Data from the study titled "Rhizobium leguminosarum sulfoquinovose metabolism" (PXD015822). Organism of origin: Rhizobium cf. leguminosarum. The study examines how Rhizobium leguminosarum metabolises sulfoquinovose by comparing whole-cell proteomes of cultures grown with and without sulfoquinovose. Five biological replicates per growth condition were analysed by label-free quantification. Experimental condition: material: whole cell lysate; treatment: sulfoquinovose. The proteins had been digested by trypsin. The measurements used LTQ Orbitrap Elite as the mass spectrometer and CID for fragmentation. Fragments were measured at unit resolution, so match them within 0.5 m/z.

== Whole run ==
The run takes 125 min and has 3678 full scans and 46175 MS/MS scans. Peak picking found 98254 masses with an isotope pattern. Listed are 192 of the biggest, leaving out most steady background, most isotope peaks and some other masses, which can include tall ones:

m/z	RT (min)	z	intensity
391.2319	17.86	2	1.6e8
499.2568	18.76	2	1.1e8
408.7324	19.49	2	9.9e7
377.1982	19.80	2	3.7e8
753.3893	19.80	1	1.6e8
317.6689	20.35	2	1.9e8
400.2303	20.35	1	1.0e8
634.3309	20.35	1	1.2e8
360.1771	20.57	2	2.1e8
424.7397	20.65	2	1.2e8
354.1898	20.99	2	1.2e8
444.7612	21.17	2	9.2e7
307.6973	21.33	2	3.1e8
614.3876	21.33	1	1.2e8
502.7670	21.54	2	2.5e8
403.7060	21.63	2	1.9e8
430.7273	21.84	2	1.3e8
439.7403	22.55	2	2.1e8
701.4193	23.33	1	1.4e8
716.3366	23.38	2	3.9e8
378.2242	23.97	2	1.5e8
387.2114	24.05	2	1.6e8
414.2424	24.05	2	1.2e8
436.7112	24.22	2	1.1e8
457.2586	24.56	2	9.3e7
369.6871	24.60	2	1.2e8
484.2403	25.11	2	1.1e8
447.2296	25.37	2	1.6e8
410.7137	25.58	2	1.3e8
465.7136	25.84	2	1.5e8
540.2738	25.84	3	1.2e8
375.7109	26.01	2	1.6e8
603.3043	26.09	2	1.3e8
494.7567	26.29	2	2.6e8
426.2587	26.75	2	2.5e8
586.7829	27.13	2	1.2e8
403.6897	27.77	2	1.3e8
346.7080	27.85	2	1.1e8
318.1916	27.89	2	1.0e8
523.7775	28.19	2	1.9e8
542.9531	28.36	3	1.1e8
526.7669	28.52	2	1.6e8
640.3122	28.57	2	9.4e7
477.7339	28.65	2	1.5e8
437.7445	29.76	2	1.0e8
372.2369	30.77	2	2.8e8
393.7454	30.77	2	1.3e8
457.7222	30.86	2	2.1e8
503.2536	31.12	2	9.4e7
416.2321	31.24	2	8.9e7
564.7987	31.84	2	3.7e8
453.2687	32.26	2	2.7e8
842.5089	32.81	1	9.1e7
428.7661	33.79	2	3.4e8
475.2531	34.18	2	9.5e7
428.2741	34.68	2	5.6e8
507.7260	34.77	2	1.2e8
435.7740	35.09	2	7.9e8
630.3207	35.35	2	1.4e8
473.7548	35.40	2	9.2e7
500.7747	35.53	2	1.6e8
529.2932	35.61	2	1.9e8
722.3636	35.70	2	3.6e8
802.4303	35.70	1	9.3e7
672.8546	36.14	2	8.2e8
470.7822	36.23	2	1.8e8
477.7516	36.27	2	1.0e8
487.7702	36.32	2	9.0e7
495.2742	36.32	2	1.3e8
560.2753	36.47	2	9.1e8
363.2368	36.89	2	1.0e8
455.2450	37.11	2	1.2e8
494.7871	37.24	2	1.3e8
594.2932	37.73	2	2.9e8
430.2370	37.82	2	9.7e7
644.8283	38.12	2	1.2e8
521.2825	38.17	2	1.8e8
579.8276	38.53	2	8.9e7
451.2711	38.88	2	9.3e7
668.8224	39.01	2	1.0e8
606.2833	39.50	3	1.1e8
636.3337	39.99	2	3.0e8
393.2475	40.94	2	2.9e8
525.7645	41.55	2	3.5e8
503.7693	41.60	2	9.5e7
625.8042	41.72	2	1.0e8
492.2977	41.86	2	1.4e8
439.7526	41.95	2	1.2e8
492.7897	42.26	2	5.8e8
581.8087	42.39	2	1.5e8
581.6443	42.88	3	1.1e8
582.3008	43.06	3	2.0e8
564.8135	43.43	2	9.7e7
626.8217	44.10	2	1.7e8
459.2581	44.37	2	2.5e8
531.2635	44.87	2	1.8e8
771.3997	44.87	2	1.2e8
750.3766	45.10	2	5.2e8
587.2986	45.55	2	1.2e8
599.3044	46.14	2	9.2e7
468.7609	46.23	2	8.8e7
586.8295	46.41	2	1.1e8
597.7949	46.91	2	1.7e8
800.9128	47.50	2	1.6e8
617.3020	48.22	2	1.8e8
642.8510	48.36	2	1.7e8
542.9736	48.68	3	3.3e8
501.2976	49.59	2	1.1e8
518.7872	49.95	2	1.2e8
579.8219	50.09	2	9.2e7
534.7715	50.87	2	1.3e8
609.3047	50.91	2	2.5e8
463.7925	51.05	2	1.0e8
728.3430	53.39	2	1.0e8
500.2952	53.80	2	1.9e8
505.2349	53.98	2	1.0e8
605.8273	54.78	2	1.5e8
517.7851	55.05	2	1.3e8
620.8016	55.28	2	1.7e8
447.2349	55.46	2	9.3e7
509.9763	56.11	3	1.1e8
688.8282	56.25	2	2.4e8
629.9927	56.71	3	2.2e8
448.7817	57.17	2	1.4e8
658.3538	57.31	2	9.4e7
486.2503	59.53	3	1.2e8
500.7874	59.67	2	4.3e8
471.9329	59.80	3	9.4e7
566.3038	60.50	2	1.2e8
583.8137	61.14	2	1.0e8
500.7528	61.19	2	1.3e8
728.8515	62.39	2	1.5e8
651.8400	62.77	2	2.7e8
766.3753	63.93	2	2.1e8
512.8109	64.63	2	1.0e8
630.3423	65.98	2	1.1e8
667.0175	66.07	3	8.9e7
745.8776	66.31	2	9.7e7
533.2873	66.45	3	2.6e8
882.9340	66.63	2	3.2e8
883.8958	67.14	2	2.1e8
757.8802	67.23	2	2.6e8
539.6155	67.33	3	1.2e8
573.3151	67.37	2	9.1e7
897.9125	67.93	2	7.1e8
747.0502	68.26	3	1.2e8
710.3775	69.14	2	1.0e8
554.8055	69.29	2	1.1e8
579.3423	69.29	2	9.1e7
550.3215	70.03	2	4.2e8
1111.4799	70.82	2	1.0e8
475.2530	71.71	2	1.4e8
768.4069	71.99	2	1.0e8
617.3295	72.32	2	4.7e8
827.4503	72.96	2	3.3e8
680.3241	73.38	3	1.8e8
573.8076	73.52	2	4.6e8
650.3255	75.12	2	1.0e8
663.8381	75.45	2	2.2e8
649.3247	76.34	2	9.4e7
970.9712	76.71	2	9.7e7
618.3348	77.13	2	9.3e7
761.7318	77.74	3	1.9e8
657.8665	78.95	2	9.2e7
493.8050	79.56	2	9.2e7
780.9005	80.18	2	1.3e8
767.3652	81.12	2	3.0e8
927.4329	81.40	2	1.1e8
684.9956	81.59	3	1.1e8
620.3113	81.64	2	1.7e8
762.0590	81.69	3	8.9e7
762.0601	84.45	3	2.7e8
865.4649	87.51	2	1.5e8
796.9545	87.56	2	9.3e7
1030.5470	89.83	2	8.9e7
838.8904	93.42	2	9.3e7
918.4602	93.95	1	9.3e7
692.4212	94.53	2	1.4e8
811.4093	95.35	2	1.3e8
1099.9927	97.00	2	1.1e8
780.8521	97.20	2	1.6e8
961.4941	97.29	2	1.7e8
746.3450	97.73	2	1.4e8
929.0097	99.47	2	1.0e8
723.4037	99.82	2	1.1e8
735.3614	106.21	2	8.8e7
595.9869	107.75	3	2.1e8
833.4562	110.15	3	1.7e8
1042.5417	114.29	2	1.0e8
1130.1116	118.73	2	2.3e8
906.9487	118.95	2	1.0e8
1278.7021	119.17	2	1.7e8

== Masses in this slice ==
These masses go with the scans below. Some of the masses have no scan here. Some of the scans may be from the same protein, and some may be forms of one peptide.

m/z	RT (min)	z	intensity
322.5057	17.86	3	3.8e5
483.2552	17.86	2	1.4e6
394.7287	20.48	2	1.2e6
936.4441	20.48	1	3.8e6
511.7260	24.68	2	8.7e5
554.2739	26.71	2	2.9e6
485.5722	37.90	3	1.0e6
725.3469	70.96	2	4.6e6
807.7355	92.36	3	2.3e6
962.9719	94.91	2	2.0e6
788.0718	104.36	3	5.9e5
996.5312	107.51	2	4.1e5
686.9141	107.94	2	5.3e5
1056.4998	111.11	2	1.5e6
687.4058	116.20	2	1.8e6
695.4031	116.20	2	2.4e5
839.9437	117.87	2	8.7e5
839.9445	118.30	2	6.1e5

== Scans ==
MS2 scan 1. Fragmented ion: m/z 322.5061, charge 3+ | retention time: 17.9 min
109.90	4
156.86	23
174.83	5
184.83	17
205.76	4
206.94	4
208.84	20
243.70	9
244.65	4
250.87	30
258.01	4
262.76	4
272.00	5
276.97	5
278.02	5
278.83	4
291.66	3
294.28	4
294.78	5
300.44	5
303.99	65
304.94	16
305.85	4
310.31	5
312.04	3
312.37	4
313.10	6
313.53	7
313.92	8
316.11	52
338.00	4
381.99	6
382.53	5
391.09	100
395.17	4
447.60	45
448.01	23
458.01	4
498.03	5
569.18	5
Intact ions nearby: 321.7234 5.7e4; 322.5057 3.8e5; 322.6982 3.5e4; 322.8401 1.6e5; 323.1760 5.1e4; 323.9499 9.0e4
Peak labels:
mz,ion
174.83,y1 +R
338.00,y2 +Y
395.17,y3 +G
391.09,y6++ +KEE
447.60,y7++ +L
184.83,b2 +AL
313.10,b3 +K
Top candidate: ALKEEGYR [confident, 99%]
Source protein: Carbamoyl phosphate synthase large chain (carB, A0A7Y2R6A8, Rhizobium laguerreae)

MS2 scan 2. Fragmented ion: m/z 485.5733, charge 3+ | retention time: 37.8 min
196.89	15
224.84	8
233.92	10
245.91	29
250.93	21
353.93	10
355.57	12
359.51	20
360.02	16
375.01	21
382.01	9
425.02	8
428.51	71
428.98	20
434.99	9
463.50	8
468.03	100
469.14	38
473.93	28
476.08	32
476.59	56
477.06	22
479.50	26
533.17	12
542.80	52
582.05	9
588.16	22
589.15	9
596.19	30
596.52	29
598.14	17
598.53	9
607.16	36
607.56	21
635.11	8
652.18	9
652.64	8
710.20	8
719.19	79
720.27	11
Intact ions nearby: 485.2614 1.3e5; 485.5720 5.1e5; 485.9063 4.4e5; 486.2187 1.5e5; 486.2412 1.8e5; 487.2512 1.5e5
Peak labels:
mz,ion
245.91,y2 +AR
375.01,y3 +E
588.16,y5 +NV
719.19,y6 +M
428.51,y7++ +H
542.80,y9++ +DI
607.16,y10++ +E
468.03,b4-H2O
425.02,b7-H2O++
596.19,b10-H2O++
479.50,precursor-H2O+++
469.14,b4-H2O isotope
589.15,y5 isotope
720.27,y6 isotope
Top candidate: QLEDIHMNVEAR [confident, 99%]
Source protein: Argininosuccinate lyase (argH, A0A7Y2R8C7, Rhizobium laguerreae)

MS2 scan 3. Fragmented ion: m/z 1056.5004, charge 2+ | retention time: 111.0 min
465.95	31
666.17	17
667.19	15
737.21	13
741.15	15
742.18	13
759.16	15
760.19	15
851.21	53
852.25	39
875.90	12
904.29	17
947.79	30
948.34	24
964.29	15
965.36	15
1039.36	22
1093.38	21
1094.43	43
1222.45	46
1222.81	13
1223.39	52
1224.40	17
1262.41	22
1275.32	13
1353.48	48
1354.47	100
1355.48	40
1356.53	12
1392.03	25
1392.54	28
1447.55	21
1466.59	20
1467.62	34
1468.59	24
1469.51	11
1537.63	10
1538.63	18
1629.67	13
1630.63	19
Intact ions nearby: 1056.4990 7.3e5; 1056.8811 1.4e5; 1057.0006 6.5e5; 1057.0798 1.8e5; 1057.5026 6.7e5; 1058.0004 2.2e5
Peak labels:
mz,ion
465.95,y4
666.17,y6 +SI
737.21,y7 +A
851.21,y8 +N
964.29,y9 +I
1093.38,y10 +E
1222.45,y11 +E
1353.48,y12 +M
1466.59,y13 +I
1537.63,y14 +A
904.29,y17++ +GPD
947.79,y18++ +S
759.16,b8
760.19,y14-H2O++
741.15,b8-H2O
1629.67,b16-NH3
Top candidate: FASGPDAIMEEINASIGFDK [confident, 99%]
Source protein: Argininosuccinate lyase (argH, A0A7Y2R8C7, Rhizobium laguerreae)

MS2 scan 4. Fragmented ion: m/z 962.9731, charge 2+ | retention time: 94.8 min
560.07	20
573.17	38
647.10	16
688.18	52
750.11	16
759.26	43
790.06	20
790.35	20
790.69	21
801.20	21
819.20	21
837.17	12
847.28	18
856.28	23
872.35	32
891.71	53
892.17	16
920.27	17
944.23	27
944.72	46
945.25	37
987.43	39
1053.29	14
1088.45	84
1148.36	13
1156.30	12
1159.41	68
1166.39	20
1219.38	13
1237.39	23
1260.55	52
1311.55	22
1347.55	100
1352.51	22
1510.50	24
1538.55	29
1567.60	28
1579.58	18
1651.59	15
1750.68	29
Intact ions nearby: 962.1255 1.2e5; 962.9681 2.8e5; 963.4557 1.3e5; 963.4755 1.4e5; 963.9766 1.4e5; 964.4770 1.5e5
Peak labels:
mz,ion
573.17,y4
688.18,y5 +D
759.26,y6 +A
872.35,y7 +L
987.43,y8 +D
1088.45,y9 +T
1159.41,y10 +A
1260.55,y11 +T
1347.55,y12 +S
1567.60,y14 +GY
856.28,y16++ +GS
891.71,y17++ +A
837.17,b10
1053.29,b12 +TD
1166.39,b13 +L
1237.39,b14 +A
1352.51,b15 +D
1538.55,b16 +W
1651.59,b17 +L
1750.68,b18 +V
847.28,y16-H2O++
560.07,b7-H2O
647.10,b8-H2O
819.20,b10-H2O
920.27,b11-H2O
1148.36,b13-H2O
1219.38,b14-H2O
1510.50,y13 or a16
Top candidate: AAAGSGYSTATDLADWLVR [confident, 99%]
Source protein: Argininosuccinate lyase (argH, A0A7Y2R8C7, Rhizobium laguerreae)

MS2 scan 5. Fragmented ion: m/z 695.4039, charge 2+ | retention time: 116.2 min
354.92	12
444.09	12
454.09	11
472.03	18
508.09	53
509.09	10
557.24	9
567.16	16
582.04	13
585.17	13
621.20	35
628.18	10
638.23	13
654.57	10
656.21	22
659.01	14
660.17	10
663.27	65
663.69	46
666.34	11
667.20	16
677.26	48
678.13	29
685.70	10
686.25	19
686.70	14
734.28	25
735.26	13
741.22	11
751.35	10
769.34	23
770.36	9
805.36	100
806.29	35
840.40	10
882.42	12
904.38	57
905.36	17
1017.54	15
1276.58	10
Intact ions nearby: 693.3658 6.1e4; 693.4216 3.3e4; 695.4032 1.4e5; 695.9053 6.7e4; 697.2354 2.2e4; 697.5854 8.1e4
Peak labels:
mz,ion
508.09,y4
621.20,y5 +L
734.28,y6 +L
805.36,y7 +A
904.38,y8 +V
1017.54,y9 +L
1276.58,y12 +N[+0.9840]GS
585.17,b6
656.21,b7 +A
769.34,b8 +L
882.42,b9 +L
567.16,b6-H2O
638.23,b7-H2O
751.35,b8-H2O
557.24,a6
628.18,a7
686.25,precursor-H2O++
509.09,y4 isotope
735.26,y6 isotope
770.36,b8 isotope
806.29,y7 isotope
905.36,y8 isotope
Top candidate: IN[+0.9840]GSLVALLTIM[+15.9949]K [probable, 95%]
Source protein: Argininosuccinate lyase (argH, A0A7Y2R8C7, Rhizobium laguerreae)

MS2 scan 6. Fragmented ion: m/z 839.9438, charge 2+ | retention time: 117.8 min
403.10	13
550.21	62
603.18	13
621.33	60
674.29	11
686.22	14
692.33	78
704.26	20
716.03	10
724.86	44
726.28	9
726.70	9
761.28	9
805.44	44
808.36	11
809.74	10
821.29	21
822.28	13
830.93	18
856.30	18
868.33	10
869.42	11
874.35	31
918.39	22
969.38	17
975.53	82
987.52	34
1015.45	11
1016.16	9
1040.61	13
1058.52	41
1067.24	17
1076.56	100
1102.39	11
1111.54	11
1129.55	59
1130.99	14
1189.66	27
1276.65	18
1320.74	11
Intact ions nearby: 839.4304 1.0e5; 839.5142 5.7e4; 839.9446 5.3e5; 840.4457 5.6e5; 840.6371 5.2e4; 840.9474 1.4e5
Peak labels:
mz,ion
403.10,y3 +LDR
550.21,y4 +F
621.33,y5 +A
692.33,y6 +A
805.44,y7 +I
918.39,y8 +L
975.53,y9 +G
1076.56,y10 +T
1189.66,y11 +L
1320.74,y12 +M
724.86,y13++ +Q
603.18,b5
704.26,b6 +T
761.28,b7 +G
874.35,b8 +L
987.52,b9 +I
1058.52,b10 +A
1129.55,b11 +A
1276.65,b12 +F
674.29,y6-H2O
716.03,y13-H2O++
686.22,b6-H2O
856.30,b8-H2O
969.38,b9-H2O
1111.54,b11-H2O
830.93,precursor-H2O++
Top candidate: TEQMLTGLIAAFLDR [confident, 99%]
Source protein: Argininosuccinate lyase (argH, A0A7Y2R8C7, Rhizobium laguerreae)

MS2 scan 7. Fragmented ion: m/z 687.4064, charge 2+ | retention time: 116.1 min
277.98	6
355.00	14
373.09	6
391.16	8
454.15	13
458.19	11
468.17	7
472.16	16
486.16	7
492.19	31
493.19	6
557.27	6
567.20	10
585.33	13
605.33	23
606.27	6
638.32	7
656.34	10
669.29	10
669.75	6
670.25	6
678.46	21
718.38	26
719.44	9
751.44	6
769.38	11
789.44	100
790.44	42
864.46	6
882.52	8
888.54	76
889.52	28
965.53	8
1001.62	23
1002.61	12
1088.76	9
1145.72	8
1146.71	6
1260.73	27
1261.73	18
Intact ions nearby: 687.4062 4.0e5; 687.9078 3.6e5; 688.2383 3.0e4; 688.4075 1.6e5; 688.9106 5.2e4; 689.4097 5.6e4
Against scan 5, this peptide measures about 16.00 Da lighter. The peaks in common include scan 5's b6, b7, b8 and b9. Shifted by that mass: scan 5's y4 to 492.19, y5 to 605.33, y6 to 718.38, y7 to 789.44, y8 to 888.54.
Peak labels:
mz,ion
391.16,y3 +IMK
492.19,y4 +T
605.33,y5 +L
718.38,y6 +L
789.44,y7 +A
888.54,y8 +V
1001.62,y9 +L
1088.76,y10 +S
1145.72,y11 +G
1260.73,y12 +N[+0.9840]
373.09,b4
486.16,b5 +L
585.33,b6 +V
656.34,b7 +A
769.38,b8 +L
882.52,b9 +L
355.00,b4-H2O
468.17,b5-H2O
567.20,b6-H2O
638.32,b7-H2O
751.44,b8-H2O
864.46,b9-H2O
965.53,b10-H2O
458.19,a5
557.27,a6
678.46,precursor-H2O++
493.19,y4 isotope
606.27,y5 isotope
719.44,y6 isotope
790.44,y7 isotope
889.52,y8 isotope
1002.61,y9 isotope
1146.71,y11 isotope
1261.73,y12 isotope
Top candidate: IN[+0.9840]GSLVALLTIMK [confident, 98%]
Source protein: Argininosuccinate lyase (argH, A0A7Y2R8C7, Rhizobium laguerreae)

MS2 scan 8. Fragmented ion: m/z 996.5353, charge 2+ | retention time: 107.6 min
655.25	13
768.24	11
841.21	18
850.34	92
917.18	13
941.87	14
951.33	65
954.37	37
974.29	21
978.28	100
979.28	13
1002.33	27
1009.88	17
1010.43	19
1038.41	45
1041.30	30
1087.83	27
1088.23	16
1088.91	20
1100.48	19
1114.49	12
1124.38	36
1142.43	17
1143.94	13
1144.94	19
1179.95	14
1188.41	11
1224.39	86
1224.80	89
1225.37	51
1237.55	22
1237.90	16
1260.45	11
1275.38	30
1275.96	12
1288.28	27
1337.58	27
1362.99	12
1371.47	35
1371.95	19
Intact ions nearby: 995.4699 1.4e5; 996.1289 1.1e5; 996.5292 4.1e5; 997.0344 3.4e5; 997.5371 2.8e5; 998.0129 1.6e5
Peak labels:
mz,ion
850.34,y7
951.33,y8 +T
1038.41,y9 +S
1224.39,y10 +W
1337.58,y11 +I
655.25,b6
768.24,b7 +I
954.37,b8 +W
1041.30,b9 +S
1142.43,b10 +T
1124.38,b10-H2O
1114.49,a10
Top candidate: LAEEIVIWSTPQFGFVR [probable, 90%]
Source protein: Argininosuccinate lyase (argH, A0A7Y2R8C7, Rhizobium laguerreae)

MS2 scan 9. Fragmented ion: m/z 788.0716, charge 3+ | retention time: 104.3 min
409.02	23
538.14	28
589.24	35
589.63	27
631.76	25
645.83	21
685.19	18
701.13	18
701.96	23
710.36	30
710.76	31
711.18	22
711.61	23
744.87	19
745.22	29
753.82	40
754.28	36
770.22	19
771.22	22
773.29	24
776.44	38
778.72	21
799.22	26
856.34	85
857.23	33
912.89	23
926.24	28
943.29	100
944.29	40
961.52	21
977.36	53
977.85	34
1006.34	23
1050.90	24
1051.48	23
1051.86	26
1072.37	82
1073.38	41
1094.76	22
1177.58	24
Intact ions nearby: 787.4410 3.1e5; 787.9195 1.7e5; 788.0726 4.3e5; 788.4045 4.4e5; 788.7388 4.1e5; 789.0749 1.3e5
Peak labels:
mz,ion
409.02,y3 +FSR
538.14,y4 +E
685.19,y5 +F
799.22,y6 +N
856.34,y7 +G
943.29,y8 +S
1072.37,y9 +E
701.13,y12++ +SEI
961.52,b9
1177.58,b11 +SE
589.24,b11++
645.83,b12++ +I
710.76,b13++ +E
753.82,b14++ +S
977.36,b18++
1050.90,b19++ +F
1094.76,b20++ +S
926.24,y8-NH3
773.29,b15-H2O++
912.89,b17++ or y16-H2O++
857.23,y7 isotope
944.29,y8 isotope
1073.38,y9 isotope
Top candidate: IVHGLNTILSEIESGNFEFSR [confident, 99%]
Source protein: Argininosuccinate lyase (argH, A0A7Y2R8C7, Rhizobium laguerreae)

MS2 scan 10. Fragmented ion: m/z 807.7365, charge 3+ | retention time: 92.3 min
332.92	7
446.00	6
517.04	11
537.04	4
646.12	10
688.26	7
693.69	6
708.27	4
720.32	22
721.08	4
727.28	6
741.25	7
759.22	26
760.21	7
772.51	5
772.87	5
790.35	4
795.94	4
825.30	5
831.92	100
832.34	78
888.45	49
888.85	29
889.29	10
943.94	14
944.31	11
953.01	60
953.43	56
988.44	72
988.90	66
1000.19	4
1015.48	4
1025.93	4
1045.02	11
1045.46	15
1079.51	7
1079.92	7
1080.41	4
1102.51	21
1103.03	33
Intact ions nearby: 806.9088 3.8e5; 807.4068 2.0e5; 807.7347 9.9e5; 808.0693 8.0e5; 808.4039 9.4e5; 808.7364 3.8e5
Peak labels:
mz,ion
688.26,y6
825.30,y7 +H
727.28,y13++
831.92,y15++ +PL
888.45,y16++ +L
953.01,y17++ +E
988.44,y18++ +A
1045.46,y19++ +L
1103.03,y20++ +D
332.92,b3 +GC[+57.0215]D
446.00,b4 +L
517.04,b5 +A
646.12,b6 +E
759.22,b7 +L
943.94,y17-H2O++
741.25,b7-H2O
760.21,b7 isotope
Top candidate: GC[+57.0215]DLAELPLSDLQAIHPDITDK [probable, 90%]
Source protein: Argininosuccinate lyase (argH, A0A7Y2R8C7, Rhizobium laguerreae)

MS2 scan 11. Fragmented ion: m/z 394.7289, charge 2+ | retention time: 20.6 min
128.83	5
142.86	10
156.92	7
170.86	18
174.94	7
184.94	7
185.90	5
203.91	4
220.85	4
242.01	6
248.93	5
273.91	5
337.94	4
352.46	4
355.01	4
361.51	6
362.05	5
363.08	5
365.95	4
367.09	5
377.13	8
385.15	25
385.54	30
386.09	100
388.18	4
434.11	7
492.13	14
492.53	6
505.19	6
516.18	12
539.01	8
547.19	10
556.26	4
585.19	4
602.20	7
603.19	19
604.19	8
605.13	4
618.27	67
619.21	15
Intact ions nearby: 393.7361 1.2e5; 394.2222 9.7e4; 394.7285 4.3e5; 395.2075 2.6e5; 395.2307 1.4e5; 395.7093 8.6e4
Peak labels:
mz,ion
363.08,y3 +ESK
434.11,y4 +A
547.19,y5 +L
618.27,y6 +A
170.86,b2 +AV
242.01,b3 +A
386.09,precursor-H2O++
619.21,y6 isotope
Top candidate: AVALAESK [possible, 50%]
Source protein: Argininosuccinate lyase (argH, A0A7Y2R8C7, Rhizobium laguerreae), if the peptide is right

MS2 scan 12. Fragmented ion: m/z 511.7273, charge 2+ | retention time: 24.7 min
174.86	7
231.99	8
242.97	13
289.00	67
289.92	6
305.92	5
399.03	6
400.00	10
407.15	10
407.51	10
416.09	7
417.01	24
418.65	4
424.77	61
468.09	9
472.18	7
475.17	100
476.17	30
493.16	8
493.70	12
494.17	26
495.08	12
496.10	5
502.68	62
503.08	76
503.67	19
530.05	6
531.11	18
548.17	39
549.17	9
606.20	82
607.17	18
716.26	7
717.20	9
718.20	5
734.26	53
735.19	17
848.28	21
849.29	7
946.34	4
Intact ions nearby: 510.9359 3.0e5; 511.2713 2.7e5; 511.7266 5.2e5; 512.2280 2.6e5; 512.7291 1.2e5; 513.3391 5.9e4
Peak labels:
mz,ion
231.99,y2 +GR
475.17,y4 +WG
606.20,y5 +M
734.26,y6 +Q
424.77,y7++ +N
468.09,y8++ +S
417.01,b4
548.17,b5 +M
399.03,b4-H2O
400.00,b4-NH3
530.05,b5-H2O
531.11,b5-NH3
289.00,b3 or y3
717.20,b6-NH3 or y6-NH3
848.28,y7 or b8
503.08,precursor-H2O++
476.17,y4 isotope
549.17,b5 isotope
607.17,y5 isotope
735.19,y6 isotope
Top candidate: SSNQMWGGR [confident, 99%]
Source protein: Argininosuccinate lyase (argH, A0A7Y2R8C7, Rhizobium laguerreae)

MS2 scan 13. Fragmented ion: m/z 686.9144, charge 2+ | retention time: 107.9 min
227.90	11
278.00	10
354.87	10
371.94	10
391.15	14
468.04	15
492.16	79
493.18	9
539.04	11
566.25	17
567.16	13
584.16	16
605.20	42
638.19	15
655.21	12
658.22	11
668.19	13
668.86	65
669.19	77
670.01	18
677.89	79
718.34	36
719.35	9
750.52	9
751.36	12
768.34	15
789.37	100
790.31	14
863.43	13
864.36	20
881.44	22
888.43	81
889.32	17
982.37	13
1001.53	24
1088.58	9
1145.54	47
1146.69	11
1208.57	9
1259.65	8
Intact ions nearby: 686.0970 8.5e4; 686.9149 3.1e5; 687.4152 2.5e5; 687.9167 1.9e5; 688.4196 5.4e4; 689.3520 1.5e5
Against scan 7, the neutral mass is about 0.98 Da lighter. Shared peaks include scan 7's y4, y5, y6, y7, y8, y9, y10 and y11.
Peak labels:
mz,ion
278.00,y2 +MK
391.15,y3 +I
492.16,y4 +T
605.20,y5 +L
718.34,y6 +L
789.37,y7 +A
888.43,y8 +V
1001.53,y9 +L
1088.58,y10 +S
1145.54,y11 +G
1259.65,y12 +N
227.90,b2 +IN
371.94,b4 +GS
584.16,b6 +LV
655.21,b7 +A
768.34,b8 +L
881.44,b9 +L
982.37,b10 +T
468.04,b5-NH3
566.25,b6-H2O
638.19,b7-NH3
751.36,b8-NH3
863.43,b9-H2O
864.36,b9-NH3
1208.57,b12-H2O
677.89,precursor-H2O++
493.18,y4 isotope
719.35,y6 isotope
790.31,y7 isotope
889.32,y8 isotope
1146.69,y11 isotope
Top candidate: INGSLVALLTIMK [confident, 99%]
Source protein: Argininosuccinate lyase (argH, A0A7Y2R8C7, Rhizobium laguerreae)

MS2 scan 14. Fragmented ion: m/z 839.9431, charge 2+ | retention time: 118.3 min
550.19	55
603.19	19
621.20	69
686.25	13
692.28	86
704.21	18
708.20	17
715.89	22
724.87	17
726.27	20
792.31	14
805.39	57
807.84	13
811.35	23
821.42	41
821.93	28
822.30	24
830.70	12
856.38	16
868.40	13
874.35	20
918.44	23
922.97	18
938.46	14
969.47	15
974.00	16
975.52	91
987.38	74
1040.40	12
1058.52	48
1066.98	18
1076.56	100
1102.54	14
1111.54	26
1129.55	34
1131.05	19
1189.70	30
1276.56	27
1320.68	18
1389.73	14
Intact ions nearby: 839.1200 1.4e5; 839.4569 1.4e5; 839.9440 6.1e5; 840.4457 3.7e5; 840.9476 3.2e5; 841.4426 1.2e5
Same precursor as scan 6. Shared peaks include scan 6's y6, y7, y8, y9, y10, y11, y12 and y13++.
Peak labels:
mz,ion
550.19,y4
621.20,y5 +A
692.28,y6 +A
805.39,y7 +I
918.44,y8 +L
975.52,y9 +G
1076.56,y10 +T
1189.70,y11 +L
1320.68,y12 +M
724.87,y13++ +Q
603.19,b5
704.21,b6 +T
874.35,b8 +GL
987.38,b9 +I
1058.52,b10 +A
1129.55,b11 +A
1276.56,b12 +F
1389.73,b13 +L
686.25,b6-H2O
856.38,b8-H2O
969.47,b9-H2O
1040.40,b10-H2O
1111.54,b11-H2O
830.70,precursor-H2O++
Top candidate: TEQMLTGLIAAFLDR [confident, 99%]
Source protein: Argininosuccinate lyase (argH, A0A7Y2R8C7, Rhizobium laguerreae)

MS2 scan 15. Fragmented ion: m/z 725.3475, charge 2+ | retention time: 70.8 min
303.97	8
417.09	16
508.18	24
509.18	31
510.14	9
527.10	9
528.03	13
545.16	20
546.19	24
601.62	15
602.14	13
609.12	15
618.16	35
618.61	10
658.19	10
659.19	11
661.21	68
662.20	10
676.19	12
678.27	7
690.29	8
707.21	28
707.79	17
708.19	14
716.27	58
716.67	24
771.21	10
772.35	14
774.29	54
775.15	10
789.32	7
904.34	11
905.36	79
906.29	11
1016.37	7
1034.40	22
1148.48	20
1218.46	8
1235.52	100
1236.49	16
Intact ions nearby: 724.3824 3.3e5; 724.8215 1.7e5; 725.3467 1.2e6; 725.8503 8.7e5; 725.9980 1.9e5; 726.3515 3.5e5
Peak labels:
mz,ion
303.97,y2 +ER
417.09,y3 +L
546.19,y4 +E
661.21,y5 +D
774.29,y6 +L
905.36,y7 +M
1034.40,y8 +E
1148.48,y9 +N
1235.52,y10 +S
618.16,y10++
545.16,b5
676.19,b6 +M
789.32,b7 +L
904.34,b8 +D
1218.46,y10-NH3
527.10,b5-H2O
658.19,b6-H2O
659.19,b6-NH3
771.21,b7-H2O
772.35,b7-NH3
716.27,precursor-H2O++
662.20,y5 isotope
775.15,y6 isotope
906.29,y7 isotope
1236.49,y10 isotope
Top candidate: TLSNEMLDELER [confident, 99%]
Source protein: a variant or close relative of Carbamoyl phosphate synthase large chain (carB, A0A7Y2R6A8, Rhizobium laguerreae)

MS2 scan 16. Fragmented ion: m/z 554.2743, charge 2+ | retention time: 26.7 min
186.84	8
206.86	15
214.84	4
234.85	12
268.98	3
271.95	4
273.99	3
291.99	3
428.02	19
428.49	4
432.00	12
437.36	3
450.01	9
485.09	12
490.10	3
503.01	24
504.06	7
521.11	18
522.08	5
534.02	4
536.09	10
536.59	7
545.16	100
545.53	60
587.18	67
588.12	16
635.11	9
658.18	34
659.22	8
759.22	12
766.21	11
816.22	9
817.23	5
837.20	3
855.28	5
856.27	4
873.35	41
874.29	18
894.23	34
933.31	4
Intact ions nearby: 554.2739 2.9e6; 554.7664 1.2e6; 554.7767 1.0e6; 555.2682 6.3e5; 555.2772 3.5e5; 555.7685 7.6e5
Peak labels:
mz,ion
490.10,y4
587.18,y5 +P
658.18,y6 +A
759.22,y7 +T
816.22,y8 +G
873.35,y9 +G
234.85,b2 +SF
291.99,b3 +G
450.01,b5 +GT
521.11,b6 +A
933.31,b10
855.28,y9-H2O
428.02,y9-H2O++
432.00,b5-H2O
503.01,b6-H2O
206.86,a2
545.16,precursor-H2O++
522.08,b6 isotope
588.12,y5 isotope
659.22,y6 isotope
874.29,y9 isotope
Top candidate: SFGGTAPSEVR [confident, 99%]
Source protein: Argininosuccinate lyase (argH, A0A7Y2R8C7, Rhizobium laguerreae)

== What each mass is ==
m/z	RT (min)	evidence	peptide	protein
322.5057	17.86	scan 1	ALKEEGYR	carB
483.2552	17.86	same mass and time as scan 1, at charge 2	ALKEEGYR	carB
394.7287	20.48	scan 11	AVALAESK (uncertain)	argH, if the peptide is right
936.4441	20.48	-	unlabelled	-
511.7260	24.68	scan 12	SSNQMWGGR	argH
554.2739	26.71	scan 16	SFGGTAPSEVR	argH
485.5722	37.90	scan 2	QLEDIHMNVEAR	argH
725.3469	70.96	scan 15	TLSNEMLDELER	a variant or close relative of carB
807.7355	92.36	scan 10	GC[+57.0215]DLAELPLSDLQAIHPDITDK	argH
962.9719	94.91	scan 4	AAAGSGYSTATDLADWLVR	argH
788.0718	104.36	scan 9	IVHGLNTILSEIESGNFEFSR	argH
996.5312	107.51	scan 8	LAEEIVIWSTPQFGFVR	argH
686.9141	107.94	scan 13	INGSLVALLTIMK	argH
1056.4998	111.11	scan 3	FASGPDAIMEEINASIGFDK	argH
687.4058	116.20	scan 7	IN[+0.9840]GSLVALLTIMK	argH
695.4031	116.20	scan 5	IN[+0.9840]GSLVALLTIM[+15.9949]K	argH
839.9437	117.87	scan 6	TEQMLTGLIAAFLDR	argH
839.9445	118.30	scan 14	TEQMLTGLIAAFLDR	argH

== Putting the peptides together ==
- Scans 1 and 15: 2 peptides of Carbamoyl phosphate synthase large chain (carB, A0A7Y2R6A8, Rhizobium laguerreae) or of its close relatives.
- Scans 2, 3, 4, 5, 6, 7, 8, 9, 10, 12, 13, 14 and 16: 10 peptides of Argininosuccinate lyase (argH, A0A7Y2R8C7, Rhizobium laguerreae). These scans cover residues 10-38, 69-101, 138-152, 262-278, 309-321, 368-386, 410-431 and 447-457 of its 467 residues. Scan 11 may belong here too.